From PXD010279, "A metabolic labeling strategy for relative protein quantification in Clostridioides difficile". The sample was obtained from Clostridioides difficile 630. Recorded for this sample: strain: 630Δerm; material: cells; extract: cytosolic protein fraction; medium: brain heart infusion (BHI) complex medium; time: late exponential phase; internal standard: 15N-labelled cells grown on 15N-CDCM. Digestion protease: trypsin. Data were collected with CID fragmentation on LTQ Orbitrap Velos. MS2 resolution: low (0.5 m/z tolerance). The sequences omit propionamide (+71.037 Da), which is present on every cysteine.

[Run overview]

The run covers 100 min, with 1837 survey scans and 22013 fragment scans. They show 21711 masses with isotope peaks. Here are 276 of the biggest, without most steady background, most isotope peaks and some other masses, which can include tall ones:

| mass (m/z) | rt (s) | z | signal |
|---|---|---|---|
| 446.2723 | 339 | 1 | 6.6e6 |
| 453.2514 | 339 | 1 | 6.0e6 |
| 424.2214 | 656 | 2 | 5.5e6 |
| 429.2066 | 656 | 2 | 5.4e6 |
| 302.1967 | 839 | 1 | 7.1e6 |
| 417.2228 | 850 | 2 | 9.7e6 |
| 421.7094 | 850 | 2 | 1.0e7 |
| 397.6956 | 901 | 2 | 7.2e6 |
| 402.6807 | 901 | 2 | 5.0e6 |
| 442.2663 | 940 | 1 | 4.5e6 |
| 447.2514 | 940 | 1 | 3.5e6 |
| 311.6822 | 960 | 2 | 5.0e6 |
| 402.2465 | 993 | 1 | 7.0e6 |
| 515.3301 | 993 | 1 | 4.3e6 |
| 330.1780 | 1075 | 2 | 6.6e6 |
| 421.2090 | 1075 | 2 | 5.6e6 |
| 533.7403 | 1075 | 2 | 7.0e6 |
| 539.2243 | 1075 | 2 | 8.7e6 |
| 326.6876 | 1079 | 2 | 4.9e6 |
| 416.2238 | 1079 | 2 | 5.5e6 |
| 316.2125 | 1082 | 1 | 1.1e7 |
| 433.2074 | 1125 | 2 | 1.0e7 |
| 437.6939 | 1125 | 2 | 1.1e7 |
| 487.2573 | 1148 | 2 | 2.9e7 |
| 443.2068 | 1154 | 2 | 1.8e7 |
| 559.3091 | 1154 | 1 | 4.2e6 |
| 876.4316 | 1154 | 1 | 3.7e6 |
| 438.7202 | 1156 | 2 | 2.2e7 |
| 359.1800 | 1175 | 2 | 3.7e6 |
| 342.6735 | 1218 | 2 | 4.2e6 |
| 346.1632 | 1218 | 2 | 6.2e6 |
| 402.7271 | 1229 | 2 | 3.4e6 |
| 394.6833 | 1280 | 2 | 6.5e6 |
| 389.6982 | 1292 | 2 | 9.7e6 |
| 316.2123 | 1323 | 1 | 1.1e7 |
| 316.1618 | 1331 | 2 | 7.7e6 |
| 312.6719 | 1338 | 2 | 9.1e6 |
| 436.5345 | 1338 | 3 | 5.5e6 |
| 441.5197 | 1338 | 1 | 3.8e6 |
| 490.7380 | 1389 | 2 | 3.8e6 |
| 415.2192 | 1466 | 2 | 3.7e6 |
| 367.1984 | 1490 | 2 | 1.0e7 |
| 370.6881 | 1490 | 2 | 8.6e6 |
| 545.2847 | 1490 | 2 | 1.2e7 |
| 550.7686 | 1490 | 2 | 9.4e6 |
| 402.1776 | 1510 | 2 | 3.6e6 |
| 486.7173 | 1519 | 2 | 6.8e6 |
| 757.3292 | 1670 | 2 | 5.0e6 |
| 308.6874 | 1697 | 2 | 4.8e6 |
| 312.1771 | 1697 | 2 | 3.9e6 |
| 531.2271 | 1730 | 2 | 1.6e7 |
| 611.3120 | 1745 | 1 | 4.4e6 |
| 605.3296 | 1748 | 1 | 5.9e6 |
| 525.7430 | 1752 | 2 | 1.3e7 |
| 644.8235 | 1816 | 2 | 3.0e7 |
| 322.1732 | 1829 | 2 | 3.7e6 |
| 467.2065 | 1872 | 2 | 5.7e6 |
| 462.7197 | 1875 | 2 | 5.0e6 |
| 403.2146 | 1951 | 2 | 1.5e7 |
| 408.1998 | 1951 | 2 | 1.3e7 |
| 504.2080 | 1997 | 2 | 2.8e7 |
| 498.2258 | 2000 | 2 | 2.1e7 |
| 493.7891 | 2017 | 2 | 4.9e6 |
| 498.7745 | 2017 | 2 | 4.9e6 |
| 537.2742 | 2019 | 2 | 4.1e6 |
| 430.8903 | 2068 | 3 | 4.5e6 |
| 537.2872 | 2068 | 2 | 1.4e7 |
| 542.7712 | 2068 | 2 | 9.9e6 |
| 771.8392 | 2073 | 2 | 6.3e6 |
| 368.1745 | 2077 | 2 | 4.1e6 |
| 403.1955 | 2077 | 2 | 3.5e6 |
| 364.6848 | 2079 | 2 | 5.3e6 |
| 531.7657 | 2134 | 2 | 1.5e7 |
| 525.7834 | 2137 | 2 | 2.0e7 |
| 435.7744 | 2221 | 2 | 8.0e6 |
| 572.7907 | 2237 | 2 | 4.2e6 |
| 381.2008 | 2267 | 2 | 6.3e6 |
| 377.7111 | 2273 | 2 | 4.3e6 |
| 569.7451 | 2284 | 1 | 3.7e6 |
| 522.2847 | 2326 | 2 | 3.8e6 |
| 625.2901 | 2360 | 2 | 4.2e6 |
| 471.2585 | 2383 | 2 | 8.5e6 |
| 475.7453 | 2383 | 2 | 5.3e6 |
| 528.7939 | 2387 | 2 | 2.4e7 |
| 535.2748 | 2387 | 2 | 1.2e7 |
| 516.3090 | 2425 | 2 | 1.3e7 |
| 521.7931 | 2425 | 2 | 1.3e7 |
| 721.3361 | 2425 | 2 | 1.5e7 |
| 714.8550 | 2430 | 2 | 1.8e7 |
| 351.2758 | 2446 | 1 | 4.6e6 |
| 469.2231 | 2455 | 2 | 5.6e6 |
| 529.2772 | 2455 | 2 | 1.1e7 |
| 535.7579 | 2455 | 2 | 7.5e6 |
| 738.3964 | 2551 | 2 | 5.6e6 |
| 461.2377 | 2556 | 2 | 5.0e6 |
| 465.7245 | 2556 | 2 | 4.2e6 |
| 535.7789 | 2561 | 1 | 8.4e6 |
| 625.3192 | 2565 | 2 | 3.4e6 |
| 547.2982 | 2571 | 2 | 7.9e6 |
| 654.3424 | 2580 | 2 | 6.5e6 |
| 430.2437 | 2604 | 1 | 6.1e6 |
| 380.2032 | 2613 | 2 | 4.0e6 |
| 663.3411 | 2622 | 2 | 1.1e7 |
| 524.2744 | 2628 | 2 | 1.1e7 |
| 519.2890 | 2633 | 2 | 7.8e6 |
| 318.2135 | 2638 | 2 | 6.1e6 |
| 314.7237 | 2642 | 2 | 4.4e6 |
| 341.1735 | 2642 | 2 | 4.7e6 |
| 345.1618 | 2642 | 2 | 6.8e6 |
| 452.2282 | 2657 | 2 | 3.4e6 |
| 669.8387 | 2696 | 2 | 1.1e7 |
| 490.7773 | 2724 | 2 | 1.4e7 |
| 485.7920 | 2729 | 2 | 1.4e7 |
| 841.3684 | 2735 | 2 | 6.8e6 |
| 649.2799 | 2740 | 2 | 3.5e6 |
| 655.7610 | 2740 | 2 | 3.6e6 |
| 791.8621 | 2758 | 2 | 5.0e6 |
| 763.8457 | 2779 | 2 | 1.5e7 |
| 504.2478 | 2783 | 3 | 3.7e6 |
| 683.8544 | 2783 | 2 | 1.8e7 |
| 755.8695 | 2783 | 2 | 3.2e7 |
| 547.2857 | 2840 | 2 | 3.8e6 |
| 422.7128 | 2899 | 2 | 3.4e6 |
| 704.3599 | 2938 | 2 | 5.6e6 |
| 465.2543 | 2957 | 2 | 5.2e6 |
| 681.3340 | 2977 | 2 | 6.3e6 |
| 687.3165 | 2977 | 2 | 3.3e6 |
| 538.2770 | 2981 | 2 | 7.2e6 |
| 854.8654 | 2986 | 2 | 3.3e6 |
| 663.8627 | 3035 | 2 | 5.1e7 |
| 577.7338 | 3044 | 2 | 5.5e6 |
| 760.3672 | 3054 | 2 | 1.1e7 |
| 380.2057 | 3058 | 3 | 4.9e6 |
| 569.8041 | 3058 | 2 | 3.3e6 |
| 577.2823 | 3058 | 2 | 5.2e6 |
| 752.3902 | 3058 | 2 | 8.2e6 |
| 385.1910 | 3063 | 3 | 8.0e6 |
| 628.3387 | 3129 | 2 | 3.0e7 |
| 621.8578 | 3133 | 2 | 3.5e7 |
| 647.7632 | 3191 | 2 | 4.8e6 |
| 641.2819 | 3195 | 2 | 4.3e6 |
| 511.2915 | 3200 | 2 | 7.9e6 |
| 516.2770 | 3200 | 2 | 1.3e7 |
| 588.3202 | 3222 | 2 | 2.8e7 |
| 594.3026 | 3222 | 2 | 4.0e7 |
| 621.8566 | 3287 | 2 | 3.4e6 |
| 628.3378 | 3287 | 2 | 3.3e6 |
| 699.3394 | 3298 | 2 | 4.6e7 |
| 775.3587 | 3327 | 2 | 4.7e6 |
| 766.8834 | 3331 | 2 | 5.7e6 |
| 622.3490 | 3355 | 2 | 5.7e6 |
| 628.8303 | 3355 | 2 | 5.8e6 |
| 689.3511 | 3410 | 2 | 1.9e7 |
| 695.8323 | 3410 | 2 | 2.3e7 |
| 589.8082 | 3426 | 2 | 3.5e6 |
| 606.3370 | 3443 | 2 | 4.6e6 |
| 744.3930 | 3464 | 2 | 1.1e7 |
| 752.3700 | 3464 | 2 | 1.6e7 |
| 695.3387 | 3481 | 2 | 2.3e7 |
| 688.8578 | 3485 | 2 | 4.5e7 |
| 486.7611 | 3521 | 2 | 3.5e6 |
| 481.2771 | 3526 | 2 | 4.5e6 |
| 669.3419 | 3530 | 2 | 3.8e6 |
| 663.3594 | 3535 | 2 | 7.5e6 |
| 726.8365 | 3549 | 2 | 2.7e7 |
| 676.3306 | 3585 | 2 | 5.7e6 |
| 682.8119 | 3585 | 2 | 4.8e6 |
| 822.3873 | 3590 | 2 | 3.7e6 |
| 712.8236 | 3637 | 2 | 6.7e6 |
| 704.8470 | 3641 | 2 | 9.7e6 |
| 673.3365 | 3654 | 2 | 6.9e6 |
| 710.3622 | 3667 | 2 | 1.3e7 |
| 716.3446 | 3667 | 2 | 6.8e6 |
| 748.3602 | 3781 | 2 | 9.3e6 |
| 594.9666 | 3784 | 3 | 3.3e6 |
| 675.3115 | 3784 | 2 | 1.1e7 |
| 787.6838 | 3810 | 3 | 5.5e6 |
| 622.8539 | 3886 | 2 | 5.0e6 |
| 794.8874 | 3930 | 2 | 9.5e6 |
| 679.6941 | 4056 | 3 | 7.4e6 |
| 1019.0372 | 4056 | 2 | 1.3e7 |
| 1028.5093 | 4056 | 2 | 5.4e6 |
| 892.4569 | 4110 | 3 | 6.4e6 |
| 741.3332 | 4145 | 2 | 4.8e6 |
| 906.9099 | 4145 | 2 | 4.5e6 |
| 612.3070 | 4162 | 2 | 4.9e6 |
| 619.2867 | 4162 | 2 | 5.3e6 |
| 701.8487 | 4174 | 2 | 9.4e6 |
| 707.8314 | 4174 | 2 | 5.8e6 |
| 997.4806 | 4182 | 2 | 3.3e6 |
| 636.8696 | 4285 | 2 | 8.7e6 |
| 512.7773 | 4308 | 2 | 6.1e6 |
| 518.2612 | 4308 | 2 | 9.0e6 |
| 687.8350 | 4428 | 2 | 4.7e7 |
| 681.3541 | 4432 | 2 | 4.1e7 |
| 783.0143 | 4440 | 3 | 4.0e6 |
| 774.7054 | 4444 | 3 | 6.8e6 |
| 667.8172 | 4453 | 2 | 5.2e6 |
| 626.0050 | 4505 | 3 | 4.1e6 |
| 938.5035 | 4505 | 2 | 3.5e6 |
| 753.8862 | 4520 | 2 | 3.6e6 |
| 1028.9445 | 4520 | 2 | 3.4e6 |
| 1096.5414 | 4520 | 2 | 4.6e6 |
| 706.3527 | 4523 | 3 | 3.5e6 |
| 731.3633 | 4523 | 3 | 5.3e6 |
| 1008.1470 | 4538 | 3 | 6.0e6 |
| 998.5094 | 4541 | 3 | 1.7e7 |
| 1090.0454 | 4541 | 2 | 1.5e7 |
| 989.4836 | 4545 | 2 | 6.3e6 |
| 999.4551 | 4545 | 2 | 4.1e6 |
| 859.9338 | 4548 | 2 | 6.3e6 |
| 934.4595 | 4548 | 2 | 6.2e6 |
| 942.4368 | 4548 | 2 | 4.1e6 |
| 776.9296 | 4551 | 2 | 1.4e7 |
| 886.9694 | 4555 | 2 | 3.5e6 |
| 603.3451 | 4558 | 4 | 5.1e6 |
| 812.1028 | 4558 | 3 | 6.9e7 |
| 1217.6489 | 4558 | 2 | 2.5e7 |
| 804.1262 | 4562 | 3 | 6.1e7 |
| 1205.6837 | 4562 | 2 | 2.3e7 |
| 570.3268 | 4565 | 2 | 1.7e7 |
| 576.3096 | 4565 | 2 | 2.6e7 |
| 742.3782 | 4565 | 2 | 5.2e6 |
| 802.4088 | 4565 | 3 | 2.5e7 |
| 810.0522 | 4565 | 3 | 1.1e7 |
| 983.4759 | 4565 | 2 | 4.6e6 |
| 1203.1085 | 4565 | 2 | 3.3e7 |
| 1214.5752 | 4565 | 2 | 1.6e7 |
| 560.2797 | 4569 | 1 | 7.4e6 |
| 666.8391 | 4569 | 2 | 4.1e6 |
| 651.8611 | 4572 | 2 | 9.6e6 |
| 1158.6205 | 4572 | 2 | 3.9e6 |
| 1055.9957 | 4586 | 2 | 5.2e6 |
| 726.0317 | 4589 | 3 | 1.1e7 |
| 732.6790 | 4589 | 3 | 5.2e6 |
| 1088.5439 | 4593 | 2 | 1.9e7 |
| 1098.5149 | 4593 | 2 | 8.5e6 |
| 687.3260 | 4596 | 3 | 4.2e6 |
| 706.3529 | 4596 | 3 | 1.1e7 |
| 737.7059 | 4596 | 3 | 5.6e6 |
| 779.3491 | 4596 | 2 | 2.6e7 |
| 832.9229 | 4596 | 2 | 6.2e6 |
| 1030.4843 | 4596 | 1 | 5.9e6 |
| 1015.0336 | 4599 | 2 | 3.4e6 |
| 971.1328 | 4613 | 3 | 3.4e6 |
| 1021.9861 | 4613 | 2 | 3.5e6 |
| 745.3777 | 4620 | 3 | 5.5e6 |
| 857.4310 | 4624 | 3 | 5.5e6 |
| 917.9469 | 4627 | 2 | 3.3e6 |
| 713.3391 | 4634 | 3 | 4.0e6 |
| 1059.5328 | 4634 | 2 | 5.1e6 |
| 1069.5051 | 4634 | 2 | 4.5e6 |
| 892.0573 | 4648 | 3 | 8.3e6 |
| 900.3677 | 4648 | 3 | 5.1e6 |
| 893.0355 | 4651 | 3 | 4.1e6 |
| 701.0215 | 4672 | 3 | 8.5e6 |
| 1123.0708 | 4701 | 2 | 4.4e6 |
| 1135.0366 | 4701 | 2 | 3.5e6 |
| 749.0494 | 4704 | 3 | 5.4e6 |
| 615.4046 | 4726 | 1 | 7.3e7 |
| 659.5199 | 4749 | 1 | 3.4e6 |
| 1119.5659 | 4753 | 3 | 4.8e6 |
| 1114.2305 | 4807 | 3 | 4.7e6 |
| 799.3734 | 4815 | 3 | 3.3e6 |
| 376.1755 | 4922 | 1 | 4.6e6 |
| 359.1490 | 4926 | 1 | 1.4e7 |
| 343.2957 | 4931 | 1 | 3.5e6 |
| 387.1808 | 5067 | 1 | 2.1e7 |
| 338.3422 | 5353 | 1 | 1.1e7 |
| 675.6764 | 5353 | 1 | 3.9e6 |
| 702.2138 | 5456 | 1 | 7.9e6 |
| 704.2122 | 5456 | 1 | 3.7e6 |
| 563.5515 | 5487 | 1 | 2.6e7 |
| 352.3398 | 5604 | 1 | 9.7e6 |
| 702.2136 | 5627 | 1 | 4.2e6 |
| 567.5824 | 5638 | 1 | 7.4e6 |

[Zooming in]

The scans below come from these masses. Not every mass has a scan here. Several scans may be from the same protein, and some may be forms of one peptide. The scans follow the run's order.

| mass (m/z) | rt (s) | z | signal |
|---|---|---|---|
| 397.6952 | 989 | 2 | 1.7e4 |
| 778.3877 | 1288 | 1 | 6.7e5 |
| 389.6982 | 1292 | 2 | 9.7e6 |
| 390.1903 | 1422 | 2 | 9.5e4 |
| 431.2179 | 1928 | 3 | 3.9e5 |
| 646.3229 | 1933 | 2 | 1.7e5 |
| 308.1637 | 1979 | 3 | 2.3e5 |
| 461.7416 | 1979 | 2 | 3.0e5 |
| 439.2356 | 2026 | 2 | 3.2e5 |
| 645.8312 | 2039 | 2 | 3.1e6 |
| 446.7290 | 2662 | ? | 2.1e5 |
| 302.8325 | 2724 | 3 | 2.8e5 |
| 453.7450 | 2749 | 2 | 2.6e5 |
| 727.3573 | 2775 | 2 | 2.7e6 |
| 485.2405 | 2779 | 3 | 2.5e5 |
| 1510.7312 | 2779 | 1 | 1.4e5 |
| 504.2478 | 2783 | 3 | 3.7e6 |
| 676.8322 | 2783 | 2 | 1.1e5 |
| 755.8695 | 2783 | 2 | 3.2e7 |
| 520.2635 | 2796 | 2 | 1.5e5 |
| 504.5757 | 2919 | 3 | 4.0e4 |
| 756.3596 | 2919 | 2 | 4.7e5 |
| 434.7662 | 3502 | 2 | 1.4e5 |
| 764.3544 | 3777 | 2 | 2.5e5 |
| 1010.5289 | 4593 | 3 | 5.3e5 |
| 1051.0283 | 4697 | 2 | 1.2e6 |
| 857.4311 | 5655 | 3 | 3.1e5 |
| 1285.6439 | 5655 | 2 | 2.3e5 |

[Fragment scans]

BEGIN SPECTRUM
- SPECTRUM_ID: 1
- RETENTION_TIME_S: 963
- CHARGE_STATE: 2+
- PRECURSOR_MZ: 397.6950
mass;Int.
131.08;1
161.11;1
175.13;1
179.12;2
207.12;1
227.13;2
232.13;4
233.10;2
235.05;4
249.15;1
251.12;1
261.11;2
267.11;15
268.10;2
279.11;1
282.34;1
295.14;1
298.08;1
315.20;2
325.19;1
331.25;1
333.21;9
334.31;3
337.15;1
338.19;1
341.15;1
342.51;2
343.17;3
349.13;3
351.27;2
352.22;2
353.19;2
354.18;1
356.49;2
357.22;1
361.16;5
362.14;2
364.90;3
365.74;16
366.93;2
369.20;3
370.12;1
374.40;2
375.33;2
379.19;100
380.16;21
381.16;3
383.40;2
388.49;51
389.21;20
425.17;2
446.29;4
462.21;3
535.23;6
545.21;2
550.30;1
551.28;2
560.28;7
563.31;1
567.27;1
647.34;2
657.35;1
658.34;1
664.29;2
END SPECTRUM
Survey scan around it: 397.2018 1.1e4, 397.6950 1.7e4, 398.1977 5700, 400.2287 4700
First choice: M[+15.9949]SNLTGR 99%
Protein: Pyruvate:ferredoxin oxidoreductase (pfo, Q183B6)
Peak identities:
232.13 y2
333.21 y3
446.29 y4
560.28 y5
647.34 y6
235.05 b2
349.13 b3
462.21 b4
545.21 b5-H2O
535.23 a5
388.49 p-H2O^2

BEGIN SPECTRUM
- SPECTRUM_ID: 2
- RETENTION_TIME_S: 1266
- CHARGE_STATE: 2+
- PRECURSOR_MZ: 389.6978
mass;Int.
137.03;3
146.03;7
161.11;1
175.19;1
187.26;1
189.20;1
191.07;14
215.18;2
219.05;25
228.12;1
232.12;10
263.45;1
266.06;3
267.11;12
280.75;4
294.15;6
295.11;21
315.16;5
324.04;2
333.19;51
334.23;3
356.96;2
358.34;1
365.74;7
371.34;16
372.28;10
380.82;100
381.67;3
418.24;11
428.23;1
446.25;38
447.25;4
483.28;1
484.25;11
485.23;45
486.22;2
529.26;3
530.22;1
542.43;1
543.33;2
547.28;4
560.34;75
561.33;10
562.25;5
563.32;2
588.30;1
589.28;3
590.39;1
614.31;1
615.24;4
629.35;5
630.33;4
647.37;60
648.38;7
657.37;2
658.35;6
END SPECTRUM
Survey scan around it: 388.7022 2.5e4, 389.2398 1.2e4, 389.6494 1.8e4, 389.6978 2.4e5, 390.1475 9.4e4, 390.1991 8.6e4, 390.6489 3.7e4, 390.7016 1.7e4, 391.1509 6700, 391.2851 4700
Relative to scan 1, this peptide measures about 15.99 Da lighter. Recurring here: scan 1's y2, y3, y4, y5 and y6. Shifted by that mass: scan 1's b2 to 219.05.
First choice: MSNLTGR 99%
Protein: Pyruvate:ferredoxin oxidoreductase (pfo, Q183B6)
Peak identities:
232.12 y2
333.19 y3
446.25 y4
560.34 y5
280.75 y5^2
647.37 y6
219.05 b2
547.28 b5
629.35 y6-H2O
529.26 b5-H2O
191.07 a2
418.24 a4
380.82 p-H2O^2
447.25 y4 M+1
561.33 y5 M+1
648.38 y6 M+1

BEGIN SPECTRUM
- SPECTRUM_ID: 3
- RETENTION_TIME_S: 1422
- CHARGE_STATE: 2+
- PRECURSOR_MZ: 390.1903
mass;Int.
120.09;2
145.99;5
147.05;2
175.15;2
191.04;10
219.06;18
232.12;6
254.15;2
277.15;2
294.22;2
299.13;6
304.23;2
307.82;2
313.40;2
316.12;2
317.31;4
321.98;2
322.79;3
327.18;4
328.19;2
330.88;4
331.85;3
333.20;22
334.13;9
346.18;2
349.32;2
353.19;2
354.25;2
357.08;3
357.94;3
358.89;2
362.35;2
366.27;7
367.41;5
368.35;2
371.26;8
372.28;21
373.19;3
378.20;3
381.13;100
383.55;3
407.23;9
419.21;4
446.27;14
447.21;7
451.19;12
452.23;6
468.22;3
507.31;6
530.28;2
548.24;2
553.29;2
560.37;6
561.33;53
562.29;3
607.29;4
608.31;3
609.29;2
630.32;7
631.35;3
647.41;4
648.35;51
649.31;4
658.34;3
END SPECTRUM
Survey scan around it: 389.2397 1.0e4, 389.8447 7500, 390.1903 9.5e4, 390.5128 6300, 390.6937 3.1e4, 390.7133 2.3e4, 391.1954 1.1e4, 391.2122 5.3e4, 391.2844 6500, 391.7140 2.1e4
Against scan 2, the neutral mass is about 0.99 Da heavier. Recurring here: that scan's b2, y2, y3 and y4.
First choice: MSN[+0.9840]LTGR 99%
Protein: Pyruvate:ferredoxin oxidoreductase (pfo, Q183B6)
Peak identities:
175.15 y1
232.12 y2
333.20 y3
446.27 y4
561.33 y5
648.35 y6
219.06 b2
334.13 b3
447.21 b4
548.24 b5
630.32 y6-H2O
530.28 b5-H2O
191.04 a2
381.13 p-H2O^2
562.29 y5 M+1
649.31 y6 M+1

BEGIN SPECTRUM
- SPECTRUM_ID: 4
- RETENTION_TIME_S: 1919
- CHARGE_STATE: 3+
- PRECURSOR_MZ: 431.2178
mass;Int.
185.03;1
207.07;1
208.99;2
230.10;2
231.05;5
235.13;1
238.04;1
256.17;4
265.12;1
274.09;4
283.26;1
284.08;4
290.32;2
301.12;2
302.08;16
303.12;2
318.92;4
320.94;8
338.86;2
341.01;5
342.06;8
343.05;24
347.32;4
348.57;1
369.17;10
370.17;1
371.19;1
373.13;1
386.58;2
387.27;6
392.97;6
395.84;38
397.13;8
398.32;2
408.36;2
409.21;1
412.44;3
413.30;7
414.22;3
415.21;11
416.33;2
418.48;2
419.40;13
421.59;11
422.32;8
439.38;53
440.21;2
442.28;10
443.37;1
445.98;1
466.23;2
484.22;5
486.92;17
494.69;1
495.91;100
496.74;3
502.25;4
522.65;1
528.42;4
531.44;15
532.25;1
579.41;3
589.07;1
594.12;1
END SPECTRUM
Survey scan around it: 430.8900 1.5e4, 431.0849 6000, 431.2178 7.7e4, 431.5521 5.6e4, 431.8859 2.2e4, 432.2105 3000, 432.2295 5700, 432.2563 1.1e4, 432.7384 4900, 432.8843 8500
First choice: DN[+0.9840]ALSPNHPVAR 98%
Protein: Pyruvate:ferredoxin oxidoreductase (pfo, Q183B6)
Peak identities:
442.28 y4
579.41 y5
347.32 y6^2
395.84 y7^2
439.38 y8^2
495.91 y9^2
531.44 y10^2
231.05 b2
302.08 b3
415.21 b4
502.25 b5
486.92 y9-H2O^2
284.08 b3-H2O
397.13 b4-H2O
484.22 b5-H2O
274.09 a3
398.32 b4-H2O M+1
416.33 b4 M+1
443.37 y4 M+1

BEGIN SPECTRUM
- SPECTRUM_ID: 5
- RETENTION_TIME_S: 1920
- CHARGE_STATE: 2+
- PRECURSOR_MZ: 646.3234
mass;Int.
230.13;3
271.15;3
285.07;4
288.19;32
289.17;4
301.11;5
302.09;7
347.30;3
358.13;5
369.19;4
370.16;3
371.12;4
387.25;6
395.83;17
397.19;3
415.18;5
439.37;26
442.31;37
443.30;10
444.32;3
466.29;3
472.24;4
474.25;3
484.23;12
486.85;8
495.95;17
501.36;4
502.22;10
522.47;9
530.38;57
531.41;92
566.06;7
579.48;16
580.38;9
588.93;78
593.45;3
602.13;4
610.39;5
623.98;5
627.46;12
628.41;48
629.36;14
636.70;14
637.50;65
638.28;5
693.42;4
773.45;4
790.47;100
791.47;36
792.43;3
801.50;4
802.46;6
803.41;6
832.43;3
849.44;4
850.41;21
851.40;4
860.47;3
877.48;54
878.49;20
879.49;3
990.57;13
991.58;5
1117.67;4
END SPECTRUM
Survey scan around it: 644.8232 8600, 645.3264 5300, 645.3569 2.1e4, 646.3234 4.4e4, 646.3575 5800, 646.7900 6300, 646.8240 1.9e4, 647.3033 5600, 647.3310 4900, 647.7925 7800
Same neutral mass as scan 4, at another charge and at about the same time. Shared peaks include scan 4's b5, y4, y5, y6^2, y7^2, y8^2, y9^2 and y10^2.
First choice: DN[+0.9840]ALSPNHPVAR 95%
Protein: Pyruvate:ferredoxin oxidoreductase (pfo, Q183B6)
Peak identities:
442.31 y4
579.48 y5
693.42 y6
347.30 y6^2
790.47 y7
395.83 y7^2
877.48 y8
439.37 y8^2
990.57 y9
495.95 y9^2
531.41 y10^2
588.93 y11^2
302.09 b3
415.18 b4
502.22 b5
850.41 b8
1117.67 b11
773.45 y7-NH3
860.47 y8-NH3
486.85 y9-H2O^2
522.47 y10-H2O^2
285.07 b3-NH3
397.19 b4-H2O
484.23 b5-H2O
832.43 b8-H2O
387.25 a4
474.25 a5
637.50 p-H2O^2
443.30 y4 M+1
791.47 y7 M+1
851.40 b8 M+1
878.49 y8 M+1
991.58 y9 M+1

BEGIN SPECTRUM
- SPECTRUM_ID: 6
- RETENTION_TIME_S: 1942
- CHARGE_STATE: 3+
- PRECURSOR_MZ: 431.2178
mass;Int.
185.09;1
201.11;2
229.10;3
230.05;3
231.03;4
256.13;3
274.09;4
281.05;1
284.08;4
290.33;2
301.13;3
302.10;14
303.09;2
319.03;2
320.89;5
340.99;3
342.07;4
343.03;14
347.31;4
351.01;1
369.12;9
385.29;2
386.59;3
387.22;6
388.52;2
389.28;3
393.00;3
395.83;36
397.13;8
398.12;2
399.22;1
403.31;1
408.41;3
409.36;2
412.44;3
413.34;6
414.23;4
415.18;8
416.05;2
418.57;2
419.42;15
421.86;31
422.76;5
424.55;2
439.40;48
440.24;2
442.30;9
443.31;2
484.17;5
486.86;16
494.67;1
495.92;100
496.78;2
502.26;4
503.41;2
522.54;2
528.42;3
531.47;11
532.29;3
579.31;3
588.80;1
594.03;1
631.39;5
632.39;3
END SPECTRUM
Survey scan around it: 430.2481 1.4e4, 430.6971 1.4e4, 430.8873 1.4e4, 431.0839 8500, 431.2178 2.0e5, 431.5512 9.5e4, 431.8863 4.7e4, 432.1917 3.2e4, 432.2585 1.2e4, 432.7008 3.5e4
The same precursor as scan 4 and at about the same time. The peaks in common include scan 4's b5, y4, y5, y6^2, y7^2, y8^2, y9^2 and y10^2.
First choice: DN[+0.9840]ALSPNHPVAR 98%
Protein: Pyruvate:ferredoxin oxidoreductase (pfo, Q183B6)
Peak identities:
442.30 y4
579.31 y5
347.31 y6^2
395.83 y7^2
439.40 y8^2
495.92 y9^2
531.47 y10^2
231.03 b2
302.10 b3
415.18 b4
502.26 b5
486.86 y9-H2O^2
397.13 b4-H2O
274.09 a3
398.12 b4-H2O M+1
416.05 b4 M+1
443.31 y4 M+1
503.41 b5 M+1

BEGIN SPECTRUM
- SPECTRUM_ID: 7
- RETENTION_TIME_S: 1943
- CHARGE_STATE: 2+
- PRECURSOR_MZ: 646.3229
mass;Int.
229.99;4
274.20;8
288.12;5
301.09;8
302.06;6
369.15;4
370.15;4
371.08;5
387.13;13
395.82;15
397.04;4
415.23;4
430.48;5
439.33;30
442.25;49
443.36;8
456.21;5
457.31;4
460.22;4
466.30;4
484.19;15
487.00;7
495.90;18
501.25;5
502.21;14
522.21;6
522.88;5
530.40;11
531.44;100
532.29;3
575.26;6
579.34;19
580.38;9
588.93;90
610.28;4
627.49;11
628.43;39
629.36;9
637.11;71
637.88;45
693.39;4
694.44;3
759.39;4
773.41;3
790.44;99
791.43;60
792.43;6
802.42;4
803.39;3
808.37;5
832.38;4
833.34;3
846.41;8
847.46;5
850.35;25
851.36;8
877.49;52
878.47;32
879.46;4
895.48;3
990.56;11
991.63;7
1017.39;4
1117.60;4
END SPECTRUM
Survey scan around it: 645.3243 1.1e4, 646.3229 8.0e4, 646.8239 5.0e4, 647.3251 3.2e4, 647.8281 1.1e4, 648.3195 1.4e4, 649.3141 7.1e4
Same neutral mass as scan 4, in a different charge state and at about the same time. Recurring here: scan 4's b4, b5, y4, y5, y7^2, y8^2, y9^2 and y10^2.
First choice: DN[+0.9840]ALSPNHPVAR 98%
Protein: Pyruvate:ferredoxin oxidoreductase (pfo, Q183B6)
Peak identities:
442.25 y4
579.34 y5
693.39 y6
790.44 y7
395.82 y7^2
877.49 y8
439.33 y8^2
990.56 y9
495.90 y9^2
531.44 y10^2
588.93 y11^2
302.06 b3
415.23 b4
502.21 b5
850.35 b8
1117.60 b11
773.41 y7-NH3
484.19 b5-H2O
832.38 b8-H2O
274.20 a3
387.13 a4
637.11 p-H2O^2
443.36 y4 M+1
580.38 y5 M+1
791.43 y7 M+1
851.36 b8 M+1
878.47 y8 M+1
991.63 y9 M+1

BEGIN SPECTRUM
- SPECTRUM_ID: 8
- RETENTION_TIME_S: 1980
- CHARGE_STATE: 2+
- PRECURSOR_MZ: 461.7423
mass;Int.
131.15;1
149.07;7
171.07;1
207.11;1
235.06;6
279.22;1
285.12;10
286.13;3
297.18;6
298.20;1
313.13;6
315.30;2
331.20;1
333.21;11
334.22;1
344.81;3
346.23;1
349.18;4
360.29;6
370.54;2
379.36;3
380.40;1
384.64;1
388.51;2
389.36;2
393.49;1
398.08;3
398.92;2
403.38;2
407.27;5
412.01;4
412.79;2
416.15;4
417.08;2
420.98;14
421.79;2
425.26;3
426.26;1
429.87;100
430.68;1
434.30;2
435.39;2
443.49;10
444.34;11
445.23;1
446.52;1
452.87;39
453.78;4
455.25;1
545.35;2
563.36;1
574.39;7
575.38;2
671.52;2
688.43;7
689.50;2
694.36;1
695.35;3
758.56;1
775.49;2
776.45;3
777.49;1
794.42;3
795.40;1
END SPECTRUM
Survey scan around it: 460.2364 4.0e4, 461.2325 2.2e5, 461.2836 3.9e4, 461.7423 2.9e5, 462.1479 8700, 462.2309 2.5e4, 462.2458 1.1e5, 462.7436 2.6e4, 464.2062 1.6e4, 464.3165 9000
Relative to scan 1, this peptide measures about 128.09 Da heavier. The peaks in common include that scan's b2 and b3. Shifted by that mass: that scan's y2 to 360.29 (y3 here), y4 to 574.39 (y5 here), y5 to 688.43 (y6 here), y6 to 775.49 (y7 here).
First choice: M[+15.9949]SNLTGRK 99%
Protein: Pyruvate:ferredoxin oxidoreductase (pfo, Q183B6)
Peak identities:
360.29 y3
574.39 y5
688.43 y6
344.81 y6^2
775.49 y7
235.06 b2
349.18 b3
776.45 b7
285.12 y2-H2O
444.34 y4-NH3
452.87 p-H2O^2
575.38 y5 M+1
689.50 y6 M+1
777.49 b7 M+1

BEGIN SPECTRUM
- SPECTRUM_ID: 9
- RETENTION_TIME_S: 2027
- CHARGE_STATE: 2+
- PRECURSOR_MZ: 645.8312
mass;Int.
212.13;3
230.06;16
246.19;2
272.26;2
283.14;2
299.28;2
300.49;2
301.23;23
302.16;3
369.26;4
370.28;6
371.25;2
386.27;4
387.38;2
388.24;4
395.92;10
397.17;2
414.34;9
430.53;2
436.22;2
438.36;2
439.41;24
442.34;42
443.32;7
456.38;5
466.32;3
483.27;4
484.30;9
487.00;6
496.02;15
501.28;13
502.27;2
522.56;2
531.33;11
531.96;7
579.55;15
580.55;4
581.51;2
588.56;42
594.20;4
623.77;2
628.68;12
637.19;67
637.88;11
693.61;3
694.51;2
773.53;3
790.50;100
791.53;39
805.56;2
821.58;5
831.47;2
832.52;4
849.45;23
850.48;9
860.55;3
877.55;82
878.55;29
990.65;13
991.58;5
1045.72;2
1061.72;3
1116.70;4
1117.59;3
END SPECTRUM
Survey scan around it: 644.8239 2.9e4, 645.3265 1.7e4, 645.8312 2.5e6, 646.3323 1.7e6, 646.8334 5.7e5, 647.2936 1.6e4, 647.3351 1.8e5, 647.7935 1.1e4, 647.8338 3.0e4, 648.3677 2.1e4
Against scan 7, the neutral mass is about 0.98 Da lighter. Recurring here: that scan's y7, y7^2, y8, y8^2, y9, y9^2, y10^2 and y11^2.
First choice: DNALSPNHPVAR 99%
Protein: Pyruvate:ferredoxin oxidoreductase (pfo, Q183B6)
Peak identities:
246.19 y2
442.34 y4
790.50 y7
395.92 y7^2
877.55 y8
439.41 y8^2
990.65 y9
496.02 y9^2
1061.72 y10
531.33 y10^2
588.56 y11^2
230.06 b2
301.23 b3
414.34 b4
501.28 b5
849.45 b8
1045.72 b10
1116.70 b11
773.53 y7-NH3
860.55 y8-NH3
212.13 b2-H2O
283.14 b3-H2O
397.17 b4-NH3
483.27 b5-H2O
484.30 b5-NH3
831.47 b8-H2O
832.52 b8-NH3
386.27 a4
579.55 y5 or y11-H2O^2
637.19 p-H2O^2
443.32 y4 M+1
502.27 b5 M+1
791.53 y7 M+1
850.48 b8 M+1
878.55 y8 M+1
991.58 y9 M+1
1117.59 b11 M+1

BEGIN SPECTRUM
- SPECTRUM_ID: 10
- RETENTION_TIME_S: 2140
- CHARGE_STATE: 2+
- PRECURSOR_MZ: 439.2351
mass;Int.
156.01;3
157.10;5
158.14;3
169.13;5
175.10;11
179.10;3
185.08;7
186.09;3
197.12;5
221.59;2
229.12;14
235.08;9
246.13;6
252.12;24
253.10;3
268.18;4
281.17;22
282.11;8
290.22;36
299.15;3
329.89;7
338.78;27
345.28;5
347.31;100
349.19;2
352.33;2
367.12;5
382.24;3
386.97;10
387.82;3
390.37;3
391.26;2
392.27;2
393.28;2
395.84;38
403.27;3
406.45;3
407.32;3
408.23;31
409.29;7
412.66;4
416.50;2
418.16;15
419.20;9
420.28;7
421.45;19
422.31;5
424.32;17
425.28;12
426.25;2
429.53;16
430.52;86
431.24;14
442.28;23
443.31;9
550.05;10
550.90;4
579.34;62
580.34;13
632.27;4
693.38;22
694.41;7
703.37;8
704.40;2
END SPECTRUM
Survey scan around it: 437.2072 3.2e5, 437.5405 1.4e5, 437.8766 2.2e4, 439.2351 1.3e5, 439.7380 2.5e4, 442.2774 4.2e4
Relative to scan 9, the neutral mass is about 413.19 Da lighter. The peaks in common include that scan's y2, y4 and y7^2. Shifted by that mass: that scan's b10 to 632.27 (b6 here), b11 to 703.37 (b7 here).
First choice: SPNHPVAR 99%
Protein: Pyruvate:ferredoxin oxidoreductase (pfo, Q183B6)
Peak identities:
175.10 y1
246.13 y2
345.28 y3
442.28 y4
579.34 y5
290.22 y5^2
693.38 y6
347.31 y6^2
395.84 y7^2
185.08 b2
299.15 b3
632.27 b6
703.37 b7
229.12 y2-NH3
281.17 b3-H2O
418.16 b4-H2O
430.52 p-H2O^2
443.31 y4 M+1
580.34 y5 M+1
694.41 y6 M+1
704.40 b7 M+1

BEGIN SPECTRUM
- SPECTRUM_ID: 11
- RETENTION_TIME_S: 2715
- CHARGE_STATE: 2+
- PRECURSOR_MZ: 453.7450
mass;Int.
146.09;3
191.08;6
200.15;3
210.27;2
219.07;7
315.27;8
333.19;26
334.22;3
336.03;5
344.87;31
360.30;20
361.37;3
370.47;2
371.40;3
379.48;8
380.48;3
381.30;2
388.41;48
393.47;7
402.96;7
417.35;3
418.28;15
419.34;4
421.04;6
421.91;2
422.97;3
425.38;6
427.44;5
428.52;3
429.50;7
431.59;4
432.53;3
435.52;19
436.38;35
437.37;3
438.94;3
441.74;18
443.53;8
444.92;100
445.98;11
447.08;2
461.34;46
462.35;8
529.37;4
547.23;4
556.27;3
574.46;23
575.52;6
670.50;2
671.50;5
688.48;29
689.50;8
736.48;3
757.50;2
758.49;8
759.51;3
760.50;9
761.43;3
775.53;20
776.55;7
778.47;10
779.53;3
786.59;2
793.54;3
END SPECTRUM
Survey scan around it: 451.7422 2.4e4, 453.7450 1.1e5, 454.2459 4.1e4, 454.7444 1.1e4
Against scan 8, the neutral mass is about 15.99 Da lighter. Shared peaks include that scan's y3, y5, y6, y6^2 and y7. Moved by the same mass: that scan's b2 to 219.07, b3 to 333.19, b7 to 760.50.
First choice: MSNLTGRK 99%
Protein: Pyruvate:ferredoxin oxidoreductase (pfo, Q183B6)
Peak identities:
360.30 y3
461.34 y4
574.46 y5
688.48 y6
344.87 y6^2
775.53 y7
388.41 y7^2
219.07 b2
333.19 b3
547.23 b5
760.50 b7
670.50 y6-H2O
757.50 y7-H2O
758.49 y7-NH3
315.27 b3-H2O
529.37 b5-H2O
191.08 a2
418.28 a4
444.92 p-H2O^2
361.37 y3 M+1
462.35 y4 M+1
575.52 y5 M+1
689.50 y6 M+1
759.51 y7-NH3 M+1
761.43 b7 M+1
776.55 y7 M+1

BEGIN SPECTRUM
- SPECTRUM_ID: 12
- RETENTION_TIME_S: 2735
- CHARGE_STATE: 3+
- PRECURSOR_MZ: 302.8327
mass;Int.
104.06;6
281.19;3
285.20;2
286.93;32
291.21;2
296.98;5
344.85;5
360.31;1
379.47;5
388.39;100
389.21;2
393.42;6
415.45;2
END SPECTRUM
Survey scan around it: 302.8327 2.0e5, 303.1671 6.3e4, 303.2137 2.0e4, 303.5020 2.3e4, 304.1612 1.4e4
Same neutral mass as scan 11, at another charge and at about the same time. The peaks in common include scan 11's y3, y6^2 and y7^2.
First choice: MSNLTGRK 90%
Protein: Pyruvate:ferredoxin oxidoreductase (pfo, Q183B6)
Peak identities:
360.31 y3
344.85 y6^2
388.39 y7^2
296.98 p-H2O^3

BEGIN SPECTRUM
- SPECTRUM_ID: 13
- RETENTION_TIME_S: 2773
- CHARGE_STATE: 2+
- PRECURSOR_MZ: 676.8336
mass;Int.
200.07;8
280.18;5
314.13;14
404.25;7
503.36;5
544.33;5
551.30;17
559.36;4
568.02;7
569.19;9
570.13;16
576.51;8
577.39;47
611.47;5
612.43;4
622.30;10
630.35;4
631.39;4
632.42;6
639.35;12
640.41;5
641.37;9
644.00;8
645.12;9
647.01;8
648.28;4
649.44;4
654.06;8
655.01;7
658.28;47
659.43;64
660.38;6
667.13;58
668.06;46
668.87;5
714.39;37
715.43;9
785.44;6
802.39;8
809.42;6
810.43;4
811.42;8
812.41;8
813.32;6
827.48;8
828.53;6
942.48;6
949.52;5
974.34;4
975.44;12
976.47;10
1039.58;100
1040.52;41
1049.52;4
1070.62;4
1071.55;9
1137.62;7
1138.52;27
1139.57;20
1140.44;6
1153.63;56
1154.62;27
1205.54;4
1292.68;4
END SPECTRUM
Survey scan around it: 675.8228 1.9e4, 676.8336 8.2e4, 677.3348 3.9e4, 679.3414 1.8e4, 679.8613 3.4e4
First choice: AQNPDIYFQTR 99%
Protein: Pyruvate:ferredoxin oxidoreductase (pfo, Q183B6)
Peak identities:
404.25 y3
551.30 y4
714.39 y5
827.48 y6
942.48 y7
1039.58 y8
1153.63 y9
577.39 y9^2
641.37 y10^2
200.07 b2
314.13 b3
639.35 b6
802.39 b7
949.52 b8
809.42 y6-H2O
622.30 b6-NH3
785.44 b7-NH3
1049.52 a9
640.41 b6 M+1
715.43 y5 M+1
1040.52 y8 M+1
1154.62 y9 M+1

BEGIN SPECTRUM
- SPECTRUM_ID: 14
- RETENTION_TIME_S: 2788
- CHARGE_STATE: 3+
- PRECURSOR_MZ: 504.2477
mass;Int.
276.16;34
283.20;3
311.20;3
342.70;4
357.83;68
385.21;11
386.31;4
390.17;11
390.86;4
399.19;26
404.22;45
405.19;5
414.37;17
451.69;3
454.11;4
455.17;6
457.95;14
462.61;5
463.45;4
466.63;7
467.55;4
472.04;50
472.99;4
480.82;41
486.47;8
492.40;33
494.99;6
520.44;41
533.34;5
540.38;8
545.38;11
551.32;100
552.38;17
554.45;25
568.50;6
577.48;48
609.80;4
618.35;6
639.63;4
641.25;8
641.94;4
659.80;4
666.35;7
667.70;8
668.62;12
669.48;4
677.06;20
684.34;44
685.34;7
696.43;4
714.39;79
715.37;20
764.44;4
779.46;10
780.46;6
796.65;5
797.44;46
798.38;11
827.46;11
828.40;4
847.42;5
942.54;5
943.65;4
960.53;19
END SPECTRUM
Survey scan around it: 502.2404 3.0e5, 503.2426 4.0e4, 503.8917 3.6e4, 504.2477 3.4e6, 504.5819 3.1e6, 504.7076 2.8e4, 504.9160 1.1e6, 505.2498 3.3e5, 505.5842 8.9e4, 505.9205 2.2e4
Against scan 13, the neutral mass is about 158.07 Da heavier. The two peak together, so the shorter may have broken off the longer in the ion source. The peaks in common include that scan's y3, y4, y5, y6 and y9^2. Shifted by that mass: that scan's b6 to 797.44 (b8 here), b7 to 960.53 (b9 here).
First choice: GTAQNPDIYFQTR 99%
Protein: Pyruvate:ferredoxin oxidoreductase (pfo, Q183B6)
Peak identities:
276.16 y2
404.22 y3
551.32 y4
714.39 y5
357.83 y5^2
827.46 y6
414.37 y6^2
472.04 y7^2
520.44 y8^2
577.48 y9^2
677.06 y11^2
684.34 b7
342.70 b7^2
797.44 b8
399.19 b8^2
960.53 b9
480.82 b9^2
554.45 b10^2
618.35 b11^2
533.34 y4-H2O
696.43 y5-H2O
455.17 b5-NH3
779.46 b8-H2O
390.17 b8-H2O^2
545.38 b10-H2O^2
552.38 y4 M+1
685.34 b7 M+1
715.37 y5 M+1
780.46 b8-H2O M+1
798.38 b8 M+1
828.40 y6 M+1

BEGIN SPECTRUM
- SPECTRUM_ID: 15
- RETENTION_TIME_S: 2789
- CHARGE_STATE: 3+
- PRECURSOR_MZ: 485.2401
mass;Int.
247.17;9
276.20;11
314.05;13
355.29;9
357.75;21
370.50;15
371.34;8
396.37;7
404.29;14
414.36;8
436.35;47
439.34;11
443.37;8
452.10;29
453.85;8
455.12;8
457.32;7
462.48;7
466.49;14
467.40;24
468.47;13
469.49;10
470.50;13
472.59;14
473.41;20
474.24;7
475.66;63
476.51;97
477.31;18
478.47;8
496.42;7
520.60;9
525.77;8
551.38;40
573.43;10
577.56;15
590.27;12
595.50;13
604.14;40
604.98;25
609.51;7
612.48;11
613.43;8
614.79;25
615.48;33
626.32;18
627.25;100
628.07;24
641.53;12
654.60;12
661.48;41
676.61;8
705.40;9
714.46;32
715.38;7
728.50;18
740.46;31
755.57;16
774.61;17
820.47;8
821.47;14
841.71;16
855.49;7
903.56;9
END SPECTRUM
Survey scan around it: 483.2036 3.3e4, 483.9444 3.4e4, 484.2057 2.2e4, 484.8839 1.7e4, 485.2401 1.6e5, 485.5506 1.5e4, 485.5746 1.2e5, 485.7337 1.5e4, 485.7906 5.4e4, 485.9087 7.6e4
Against scan 14, the neutral mass is about 57.02 Da lighter. The peaks in common include that scan's y2, y3, y4, y5, y6^2, y8^2 and y9^2. Shifted by that mass, divided by the ion's charge: that scan's b7 to 627.25 (b6 here), b8 to 740.46 (b7 here), b9 to 903.56 (b8 here), b10^2 to 525.77 (b9^2 here).
First choice: TAQNPDIYFQTR 99%
Protein: Pyruvate:ferredoxin oxidoreductase (pfo, Q183B6)
Peak identities:
276.20 y2
404.29 y3
551.38 y4
714.46 y5
414.36 y6^2
520.60 y8^2
577.56 y9^2
641.53 y10^2
627.25 b6
740.46 b7
903.56 b8
525.77 b9^2
443.37 b8-H2O^2
628.07 b6 M+1
715.38 y5 M+1

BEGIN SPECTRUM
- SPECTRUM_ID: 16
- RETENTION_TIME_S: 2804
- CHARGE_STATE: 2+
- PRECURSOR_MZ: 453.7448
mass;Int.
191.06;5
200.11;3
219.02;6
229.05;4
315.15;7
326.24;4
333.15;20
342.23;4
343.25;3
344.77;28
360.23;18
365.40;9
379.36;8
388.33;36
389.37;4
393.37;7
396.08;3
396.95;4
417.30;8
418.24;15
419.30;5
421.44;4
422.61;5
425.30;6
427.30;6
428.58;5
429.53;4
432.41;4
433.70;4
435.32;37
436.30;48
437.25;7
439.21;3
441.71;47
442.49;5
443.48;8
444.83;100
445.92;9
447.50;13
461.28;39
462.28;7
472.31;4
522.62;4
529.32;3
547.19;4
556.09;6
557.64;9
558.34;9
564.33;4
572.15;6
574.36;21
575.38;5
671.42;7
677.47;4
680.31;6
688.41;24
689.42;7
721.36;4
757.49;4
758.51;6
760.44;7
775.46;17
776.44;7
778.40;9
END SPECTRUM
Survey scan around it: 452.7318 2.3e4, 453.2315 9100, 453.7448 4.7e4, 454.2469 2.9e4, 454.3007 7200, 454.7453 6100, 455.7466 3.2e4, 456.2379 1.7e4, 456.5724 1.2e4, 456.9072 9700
Same precursor as scan 11. Shared peaks include scan 11's b7, y3, y4, y5, y6, y6^2, y7 and y7^2.
First choice: MSNLTGRK 99%
Protein: Pyruvate:ferredoxin oxidoreductase (pfo, Q183B6)
Peak identities:
360.23 y3
461.28 y4
574.36 y5
688.41 y6
344.77 y6^2
775.46 y7
388.33 y7^2
219.02 b2
333.15 b3
547.19 b5
760.44 b7
342.23 y3-H2O
671.42 y6-NH3
757.49 y7-H2O
315.15 b3-H2O
529.32 b5-H2O
191.06 a2
418.24 a4
444.83 p-H2O^2
462.28 y4 M+1
575.38 y5 M+1
689.42 y6 M+1
776.44 y7 M+1

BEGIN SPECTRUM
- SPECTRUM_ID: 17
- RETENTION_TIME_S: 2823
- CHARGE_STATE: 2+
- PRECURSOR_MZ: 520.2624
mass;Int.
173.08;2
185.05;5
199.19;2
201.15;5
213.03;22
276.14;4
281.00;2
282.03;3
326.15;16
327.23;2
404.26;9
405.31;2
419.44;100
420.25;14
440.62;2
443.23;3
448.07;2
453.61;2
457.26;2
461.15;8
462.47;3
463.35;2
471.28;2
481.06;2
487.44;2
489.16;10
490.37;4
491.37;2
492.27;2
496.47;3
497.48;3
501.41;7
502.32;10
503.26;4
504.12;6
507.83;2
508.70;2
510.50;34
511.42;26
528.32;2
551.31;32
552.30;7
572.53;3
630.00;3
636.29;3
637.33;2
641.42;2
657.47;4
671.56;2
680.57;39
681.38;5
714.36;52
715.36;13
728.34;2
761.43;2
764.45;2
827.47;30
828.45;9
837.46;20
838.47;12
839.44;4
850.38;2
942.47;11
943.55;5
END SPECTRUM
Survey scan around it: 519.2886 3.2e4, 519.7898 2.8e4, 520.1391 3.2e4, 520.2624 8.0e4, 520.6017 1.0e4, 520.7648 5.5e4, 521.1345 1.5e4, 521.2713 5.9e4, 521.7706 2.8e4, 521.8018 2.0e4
Relative to scan 13, this peptide measures about 313.14 Da lighter. Shared peaks include scan 13's y3, y4, y5, y6 and y7. Moved by the same mass: that scan's b6 to 326.15 (b3 here), b7 to 489.16 (b4 here), b8 to 636.29 (b5 here).
First choice: PDIYFQTR 99%
Protein: Pyruvate:ferredoxin oxidoreductase (pfo, Q183B6)
Peak identities:
276.14 y2
404.26 y3
551.31 y4
714.36 y5
827.47 y6
942.47 y7
213.03 b2
326.15 b3
489.16 b4
636.29 b5
764.45 b6
471.28 b4-H2O
185.05 a2
461.15 a4
837.46 a7
405.31 y3 M+1
552.30 y4 M+1
637.33 b5 M+1
715.36 y5 M+1
828.45 y6 M+1
943.55 y7 M+1

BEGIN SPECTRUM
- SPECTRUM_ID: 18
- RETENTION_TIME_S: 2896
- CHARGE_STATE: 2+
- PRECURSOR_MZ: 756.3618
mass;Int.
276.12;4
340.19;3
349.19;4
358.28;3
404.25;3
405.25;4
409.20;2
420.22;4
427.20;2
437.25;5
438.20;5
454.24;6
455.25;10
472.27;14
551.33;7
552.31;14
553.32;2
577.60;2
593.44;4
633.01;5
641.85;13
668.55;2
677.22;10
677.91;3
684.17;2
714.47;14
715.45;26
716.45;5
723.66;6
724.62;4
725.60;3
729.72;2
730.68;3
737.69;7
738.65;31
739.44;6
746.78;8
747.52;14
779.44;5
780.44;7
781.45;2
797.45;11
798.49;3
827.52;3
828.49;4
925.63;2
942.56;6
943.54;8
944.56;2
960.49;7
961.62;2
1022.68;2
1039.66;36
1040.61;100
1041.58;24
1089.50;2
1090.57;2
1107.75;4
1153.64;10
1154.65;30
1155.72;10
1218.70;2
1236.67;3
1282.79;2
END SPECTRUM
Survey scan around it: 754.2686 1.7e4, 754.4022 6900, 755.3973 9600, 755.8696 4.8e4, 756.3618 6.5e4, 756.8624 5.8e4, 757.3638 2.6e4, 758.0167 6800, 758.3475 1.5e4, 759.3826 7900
Against scan 14, the neutral mass is about 0.99 Da heavier. Shared peaks include that scan's b8, b9, y2 and y11^2.
First choice: GTAQNPDIYFQ[+0.9840]TR 99%
Protein: Pyruvate:ferredoxin oxidoreductase (pfo, Q183B6)
Peak identities:
276.12 y2
405.25 y3
552.31 y4
715.45 y5
828.49 y6
943.54 y7
1040.61 y8
1154.65 y9
1282.79 y10
641.85 y10^2
677.22 y11^2
358.28 b4
472.27 b5
797.45 b8
960.49 b9
1236.67 b11
340.19 b4-H2O
454.24 b5-H2O
455.25 b5-NH3
551.33 b6-H2O
779.44 b8-H2O
780.44 b8-NH3
942.56 b9-H2O
1089.50 b10-H2O
1090.57 b10-NH3
1218.70 b11-H2O
747.52 p-H2O^2
553.32 y4 M+1
716.45 y5 M+1
781.45 b8-NH3 M+1
798.49 b8 M+1
944.56 y7 M+1
961.62 b9 M+1
1041.58 y8 M+1
1155.72 y9 M+1

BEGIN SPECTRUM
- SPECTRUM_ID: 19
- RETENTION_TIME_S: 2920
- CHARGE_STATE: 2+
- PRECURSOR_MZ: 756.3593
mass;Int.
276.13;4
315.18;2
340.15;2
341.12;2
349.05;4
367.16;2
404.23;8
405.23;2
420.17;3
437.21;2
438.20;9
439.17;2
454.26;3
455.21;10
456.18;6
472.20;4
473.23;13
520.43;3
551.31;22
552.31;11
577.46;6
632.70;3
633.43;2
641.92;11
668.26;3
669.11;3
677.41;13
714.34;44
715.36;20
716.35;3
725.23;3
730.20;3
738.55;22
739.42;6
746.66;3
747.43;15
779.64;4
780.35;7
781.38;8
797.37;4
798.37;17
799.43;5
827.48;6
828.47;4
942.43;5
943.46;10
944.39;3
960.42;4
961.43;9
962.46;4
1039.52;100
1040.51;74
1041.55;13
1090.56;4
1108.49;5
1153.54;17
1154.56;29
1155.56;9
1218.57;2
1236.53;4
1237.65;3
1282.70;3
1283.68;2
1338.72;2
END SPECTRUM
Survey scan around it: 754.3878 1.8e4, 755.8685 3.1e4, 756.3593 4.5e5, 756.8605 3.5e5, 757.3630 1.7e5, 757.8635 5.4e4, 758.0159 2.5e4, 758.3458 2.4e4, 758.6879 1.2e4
Same precursor as scan 18 and at about the same time. A modification may sit on another residue here, which would move the fragments between the two sites. Recurring here: that scan's b11, y2, y9, y10, y10^2 and y11^2.
First choice: GTAQN[+0.9840]PDIYFQTR 90%; or GTAQ[+0.9840]NPDIYFQTR 5%
Localization is not certain.
Protein: Pyruvate:ferredoxin oxidoreductase (pfo, Q183B6)
Peak identities (top candidate):
276.13 y2
404.23 y3
551.31 y4
714.34 y5
827.48 y6
942.43 y7
1039.52 y8
520.43 y8^2
1154.56 y9
1282.70 y10
641.92 y10^2
677.41 y11^2
473.23 b5
798.37 b8
961.43 b9
1108.49 b10
1236.53 b11
340.15 b4-H2O
341.12 b4-NH3
455.21 b5-H2O
668.26 b7-NH3
780.35 b8-H2O
781.38 b8-NH3
943.46 b9-H2O
1090.56 b10-H2O
1218.57 b11-H2O
747.43 p-H2O^2
405.23 y3 M+1
715.36 y5 M+1
799.43 b8 M+1
828.47 y6 M+1
962.46 b9 M+1
1040.51 y8 M+1
1155.56 y9 M+1
1237.65 b11 M+1
1283.68 y10 M+1

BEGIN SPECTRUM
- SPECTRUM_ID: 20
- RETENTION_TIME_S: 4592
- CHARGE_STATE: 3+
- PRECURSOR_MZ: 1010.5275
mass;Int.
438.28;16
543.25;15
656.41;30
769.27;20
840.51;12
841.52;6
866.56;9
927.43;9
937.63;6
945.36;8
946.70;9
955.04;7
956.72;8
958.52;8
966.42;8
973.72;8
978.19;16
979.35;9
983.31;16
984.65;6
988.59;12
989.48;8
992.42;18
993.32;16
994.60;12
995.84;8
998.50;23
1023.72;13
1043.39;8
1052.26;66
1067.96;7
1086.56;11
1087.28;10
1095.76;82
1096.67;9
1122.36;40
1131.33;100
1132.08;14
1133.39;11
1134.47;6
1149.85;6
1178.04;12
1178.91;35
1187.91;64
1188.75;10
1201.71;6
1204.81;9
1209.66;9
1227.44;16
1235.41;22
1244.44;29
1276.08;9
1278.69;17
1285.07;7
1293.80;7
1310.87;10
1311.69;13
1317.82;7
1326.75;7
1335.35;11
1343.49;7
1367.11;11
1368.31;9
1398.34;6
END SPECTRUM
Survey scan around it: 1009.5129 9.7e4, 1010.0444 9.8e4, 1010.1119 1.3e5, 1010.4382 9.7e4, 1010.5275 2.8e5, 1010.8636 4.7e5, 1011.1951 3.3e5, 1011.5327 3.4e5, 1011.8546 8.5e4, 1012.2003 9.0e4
First choice: [-17.0265]-QTGCVLLASGSVQEVADIAPVAHLAAIEGR 90%
Protein: Pyruvate:ferredoxin oxidoreductase (pfo, Q183B6)
Peak identities:
937.63 y9
1204.81 y12
1317.82 y13
1023.72 y20^2
1052.26 y21^2
1095.76 y22^2
1131.33 y23^2
1187.91 y24^2
1244.44 y25^2
1293.80 y26^2
973.72 y29^3
543.25 b5
656.41 b6
769.27 b7
840.51 b8
927.43 b9
984.65 b10
1278.69 b26^2
1335.35 b27^2
1122.36 y23-H2O^2
1178.91 y24-H2O^2
966.42 b10-H2O
988.59 b20-H2O^2
866.56 y8 or y17^2
841.52 b8 M+1

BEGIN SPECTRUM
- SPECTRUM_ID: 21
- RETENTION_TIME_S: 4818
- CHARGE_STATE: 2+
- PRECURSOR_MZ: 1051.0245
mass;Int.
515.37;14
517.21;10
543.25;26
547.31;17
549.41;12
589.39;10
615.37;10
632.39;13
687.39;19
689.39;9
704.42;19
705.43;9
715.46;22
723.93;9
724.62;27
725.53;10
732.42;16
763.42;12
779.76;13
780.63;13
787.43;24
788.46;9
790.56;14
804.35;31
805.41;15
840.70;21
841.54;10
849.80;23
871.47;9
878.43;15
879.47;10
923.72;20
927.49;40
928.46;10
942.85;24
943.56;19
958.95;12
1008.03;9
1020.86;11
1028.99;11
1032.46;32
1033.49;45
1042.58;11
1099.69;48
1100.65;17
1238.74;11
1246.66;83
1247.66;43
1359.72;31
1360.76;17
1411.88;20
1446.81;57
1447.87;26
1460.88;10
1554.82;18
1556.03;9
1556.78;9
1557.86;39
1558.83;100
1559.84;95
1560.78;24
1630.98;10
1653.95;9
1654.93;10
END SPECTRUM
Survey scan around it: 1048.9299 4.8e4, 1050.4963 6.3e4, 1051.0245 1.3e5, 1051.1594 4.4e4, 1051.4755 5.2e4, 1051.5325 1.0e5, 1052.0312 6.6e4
First choice: ALASQALSIFGDHQDVMAAR 99%
Protein: Pyruvate:ferredoxin oxidoreductase (pfo, Q183B6)
Peak identities:
547.31 y5
790.56 y7
927.49 y8
1099.69 y10
1246.66 y11
1359.72 y12
1446.81 y13
723.93 y13^2
1559.84 y14
780.63 y14^2
1630.98 y15
923.72 y17^2
1554.82 b15
1653.95 b16
928.46 y8 M+1
1100.65 y10 M+1
1247.66 y11 M+1
1360.76 y12 M+1
1447.87 y13 M+1
1560.78 y14 M+1
1654.93 b16 M+1

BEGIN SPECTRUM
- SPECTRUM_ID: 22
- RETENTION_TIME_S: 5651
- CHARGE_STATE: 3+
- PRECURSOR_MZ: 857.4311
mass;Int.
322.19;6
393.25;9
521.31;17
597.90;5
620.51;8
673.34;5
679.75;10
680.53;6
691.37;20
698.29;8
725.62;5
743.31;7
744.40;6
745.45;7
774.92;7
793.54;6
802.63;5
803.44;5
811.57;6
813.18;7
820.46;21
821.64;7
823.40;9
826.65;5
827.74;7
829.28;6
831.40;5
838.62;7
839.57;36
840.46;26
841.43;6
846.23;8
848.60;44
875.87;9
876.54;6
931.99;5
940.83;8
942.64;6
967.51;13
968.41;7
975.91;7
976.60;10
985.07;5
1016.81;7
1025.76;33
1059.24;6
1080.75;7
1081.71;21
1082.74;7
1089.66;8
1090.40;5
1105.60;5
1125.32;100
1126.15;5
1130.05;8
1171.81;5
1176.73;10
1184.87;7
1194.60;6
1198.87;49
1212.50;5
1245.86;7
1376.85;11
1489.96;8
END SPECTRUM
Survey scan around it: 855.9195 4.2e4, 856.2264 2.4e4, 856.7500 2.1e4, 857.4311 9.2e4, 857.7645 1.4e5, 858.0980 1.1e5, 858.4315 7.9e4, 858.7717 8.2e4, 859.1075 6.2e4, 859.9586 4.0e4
First choice: VELLENEDYASLLNFEAVQAFR 99%
Protein: Pyruvate:ferredoxin oxidoreductase (pfo, Q183B6)
Peak identities:
322.19 y2
393.25 y3
521.31 y4
620.51 y5
691.37 y6
820.46 y7
967.51 y8
1081.71 y9
1194.60 y10
597.90 y10^2
1171.81 y20^2
942.64 b8
1105.60 b9
1489.96 b13
745.45 b13^2
875.87 b15^2
940.83 b16^2
1025.76 b18^2
1089.66 b19^2
1125.32 b20^2
1198.87 b21^2
673.34 y6-H2O
803.44 y7-NH3
679.75 b12-H2O^2
793.54 b14-H2O^2
1176.73 b10 or y10-H2O
1376.85 b12 or y12-H2O
821.64 y7 M+1
968.41 y8 M+1
1082.74 y9 M+1

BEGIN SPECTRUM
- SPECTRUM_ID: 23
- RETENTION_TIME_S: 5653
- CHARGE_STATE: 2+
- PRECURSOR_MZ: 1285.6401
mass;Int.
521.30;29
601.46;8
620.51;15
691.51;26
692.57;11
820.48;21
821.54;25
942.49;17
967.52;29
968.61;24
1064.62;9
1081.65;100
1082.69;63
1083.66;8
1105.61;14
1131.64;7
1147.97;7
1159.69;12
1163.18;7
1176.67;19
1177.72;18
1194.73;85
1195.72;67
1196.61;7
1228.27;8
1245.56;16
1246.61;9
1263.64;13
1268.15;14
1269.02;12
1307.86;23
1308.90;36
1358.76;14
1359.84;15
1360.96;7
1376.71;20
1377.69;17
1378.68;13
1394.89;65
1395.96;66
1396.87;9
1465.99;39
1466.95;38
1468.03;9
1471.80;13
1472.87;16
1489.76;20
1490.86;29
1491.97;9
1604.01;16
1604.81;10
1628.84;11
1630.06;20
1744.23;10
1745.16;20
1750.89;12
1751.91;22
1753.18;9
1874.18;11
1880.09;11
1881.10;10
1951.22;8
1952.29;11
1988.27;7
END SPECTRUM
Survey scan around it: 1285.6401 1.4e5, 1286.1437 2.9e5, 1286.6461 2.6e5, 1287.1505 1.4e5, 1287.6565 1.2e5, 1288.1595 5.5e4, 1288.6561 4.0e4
Same neutral mass as scan 22, at another charge and at about the same time. Recurring here: that scan's b13, y4, y5, y6, y7, y8, y9 and y10.
First choice: VELLENEDYASLLNFEAVQAFR 99%
Protein: Pyruvate:ferredoxin oxidoreductase (pfo, Q183B6)
Peak identities:
521.30 y4
620.51 y5
691.51 y6
820.48 y7
967.52 y8
1081.65 y9
1194.73 y10
1307.86 y11
1394.89 y12
1465.99 y13
1628.84 y14
942.49 b8
1105.61 b9
1176.67 b10
1263.64 b11
1376.71 b12
1489.76 b13
1604.01 b14
1750.89 b15
1880.09 b16
1064.62 y9-NH3
1159.69 b10-NH3
1358.76 b12-H2O
1471.80 b13-H2O
1472.87 b13-NH3
692.57 y6 M+1
1082.69 y9 M+1
1195.72 y10 M+1
1377.69 b12 M+1
1395.96 y12 M+1
1466.95 y13 M+1
1881.10 b16 M+1

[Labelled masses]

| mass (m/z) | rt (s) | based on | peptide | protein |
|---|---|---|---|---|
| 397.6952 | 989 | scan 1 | M[+15.9949]SNLTGR | pfo |
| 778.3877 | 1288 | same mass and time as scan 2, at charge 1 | MSNLTGR | pfo |
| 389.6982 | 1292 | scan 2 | MSNLTGR | pfo |
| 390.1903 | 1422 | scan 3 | MSN[+0.9840]LTGR | pfo |
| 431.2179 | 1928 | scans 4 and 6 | DN[+0.9840]ALSPNHPVAR | pfo |
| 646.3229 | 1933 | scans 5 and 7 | DN[+0.9840]ALSPNHPVAR | pfo |
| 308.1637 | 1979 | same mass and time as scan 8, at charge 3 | M[+15.9949]SNLTGRK | pfo |
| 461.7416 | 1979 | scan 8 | M[+15.9949]SNLTGRK | pfo |
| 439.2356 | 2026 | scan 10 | SPNHPVAR | pfo |
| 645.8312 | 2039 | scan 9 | DNALSPNHPVAR | pfo |
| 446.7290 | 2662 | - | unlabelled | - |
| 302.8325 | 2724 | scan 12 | MSNLTGRK | pfo |
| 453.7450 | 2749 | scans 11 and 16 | MSNLTGRK | pfo |
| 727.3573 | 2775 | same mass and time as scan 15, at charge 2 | TAQNPDIYFQTR | pfo |
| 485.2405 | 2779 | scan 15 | TAQNPDIYFQTR | pfo |
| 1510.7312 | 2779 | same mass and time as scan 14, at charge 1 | GTAQNPDIYFQTR | pfo |
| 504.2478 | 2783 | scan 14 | GTAQNPDIYFQTR | pfo |
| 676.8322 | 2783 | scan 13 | AQNPDIYFQTR | pfo |
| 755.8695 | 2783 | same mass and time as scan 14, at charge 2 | GTAQNPDIYFQTR | pfo |
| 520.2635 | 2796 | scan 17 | PDIYFQTR | pfo |
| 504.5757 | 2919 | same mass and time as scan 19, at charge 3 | GTAQN[+0.9840]PDIYFQTR (site uncertain) | pfo |
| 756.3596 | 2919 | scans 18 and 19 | GTAQNPDIYFQ[+0.9840]TR | pfo |
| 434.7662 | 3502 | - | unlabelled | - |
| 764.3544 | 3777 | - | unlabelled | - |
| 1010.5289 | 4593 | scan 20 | [-17.0265]-QTGCVLLASGSVQEVADIAPVAHLAAIEGR | pfo |
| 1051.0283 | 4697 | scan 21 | ALASQALSIFGDHQDVMAAR | pfo |
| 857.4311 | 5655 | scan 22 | VELLENEDYASLLNFEAVQAFR | pfo |
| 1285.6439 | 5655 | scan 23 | VELLENEDYASLLNFEAVQAFR | pfo |

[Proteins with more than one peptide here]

- Scans 1, 2, 3, 4, 5, 6, 7, 8, 9, 10, 11, 12, 13, 14, 15, 16, 17, 18, 19, 20, 21, 22 and 23: 11 peptides of Pyruvate:ferredoxin oxidoreductase (pfo, Q183B6). These scans cover residues 115-164, 183-229 and 250-257 of its 1179 residues.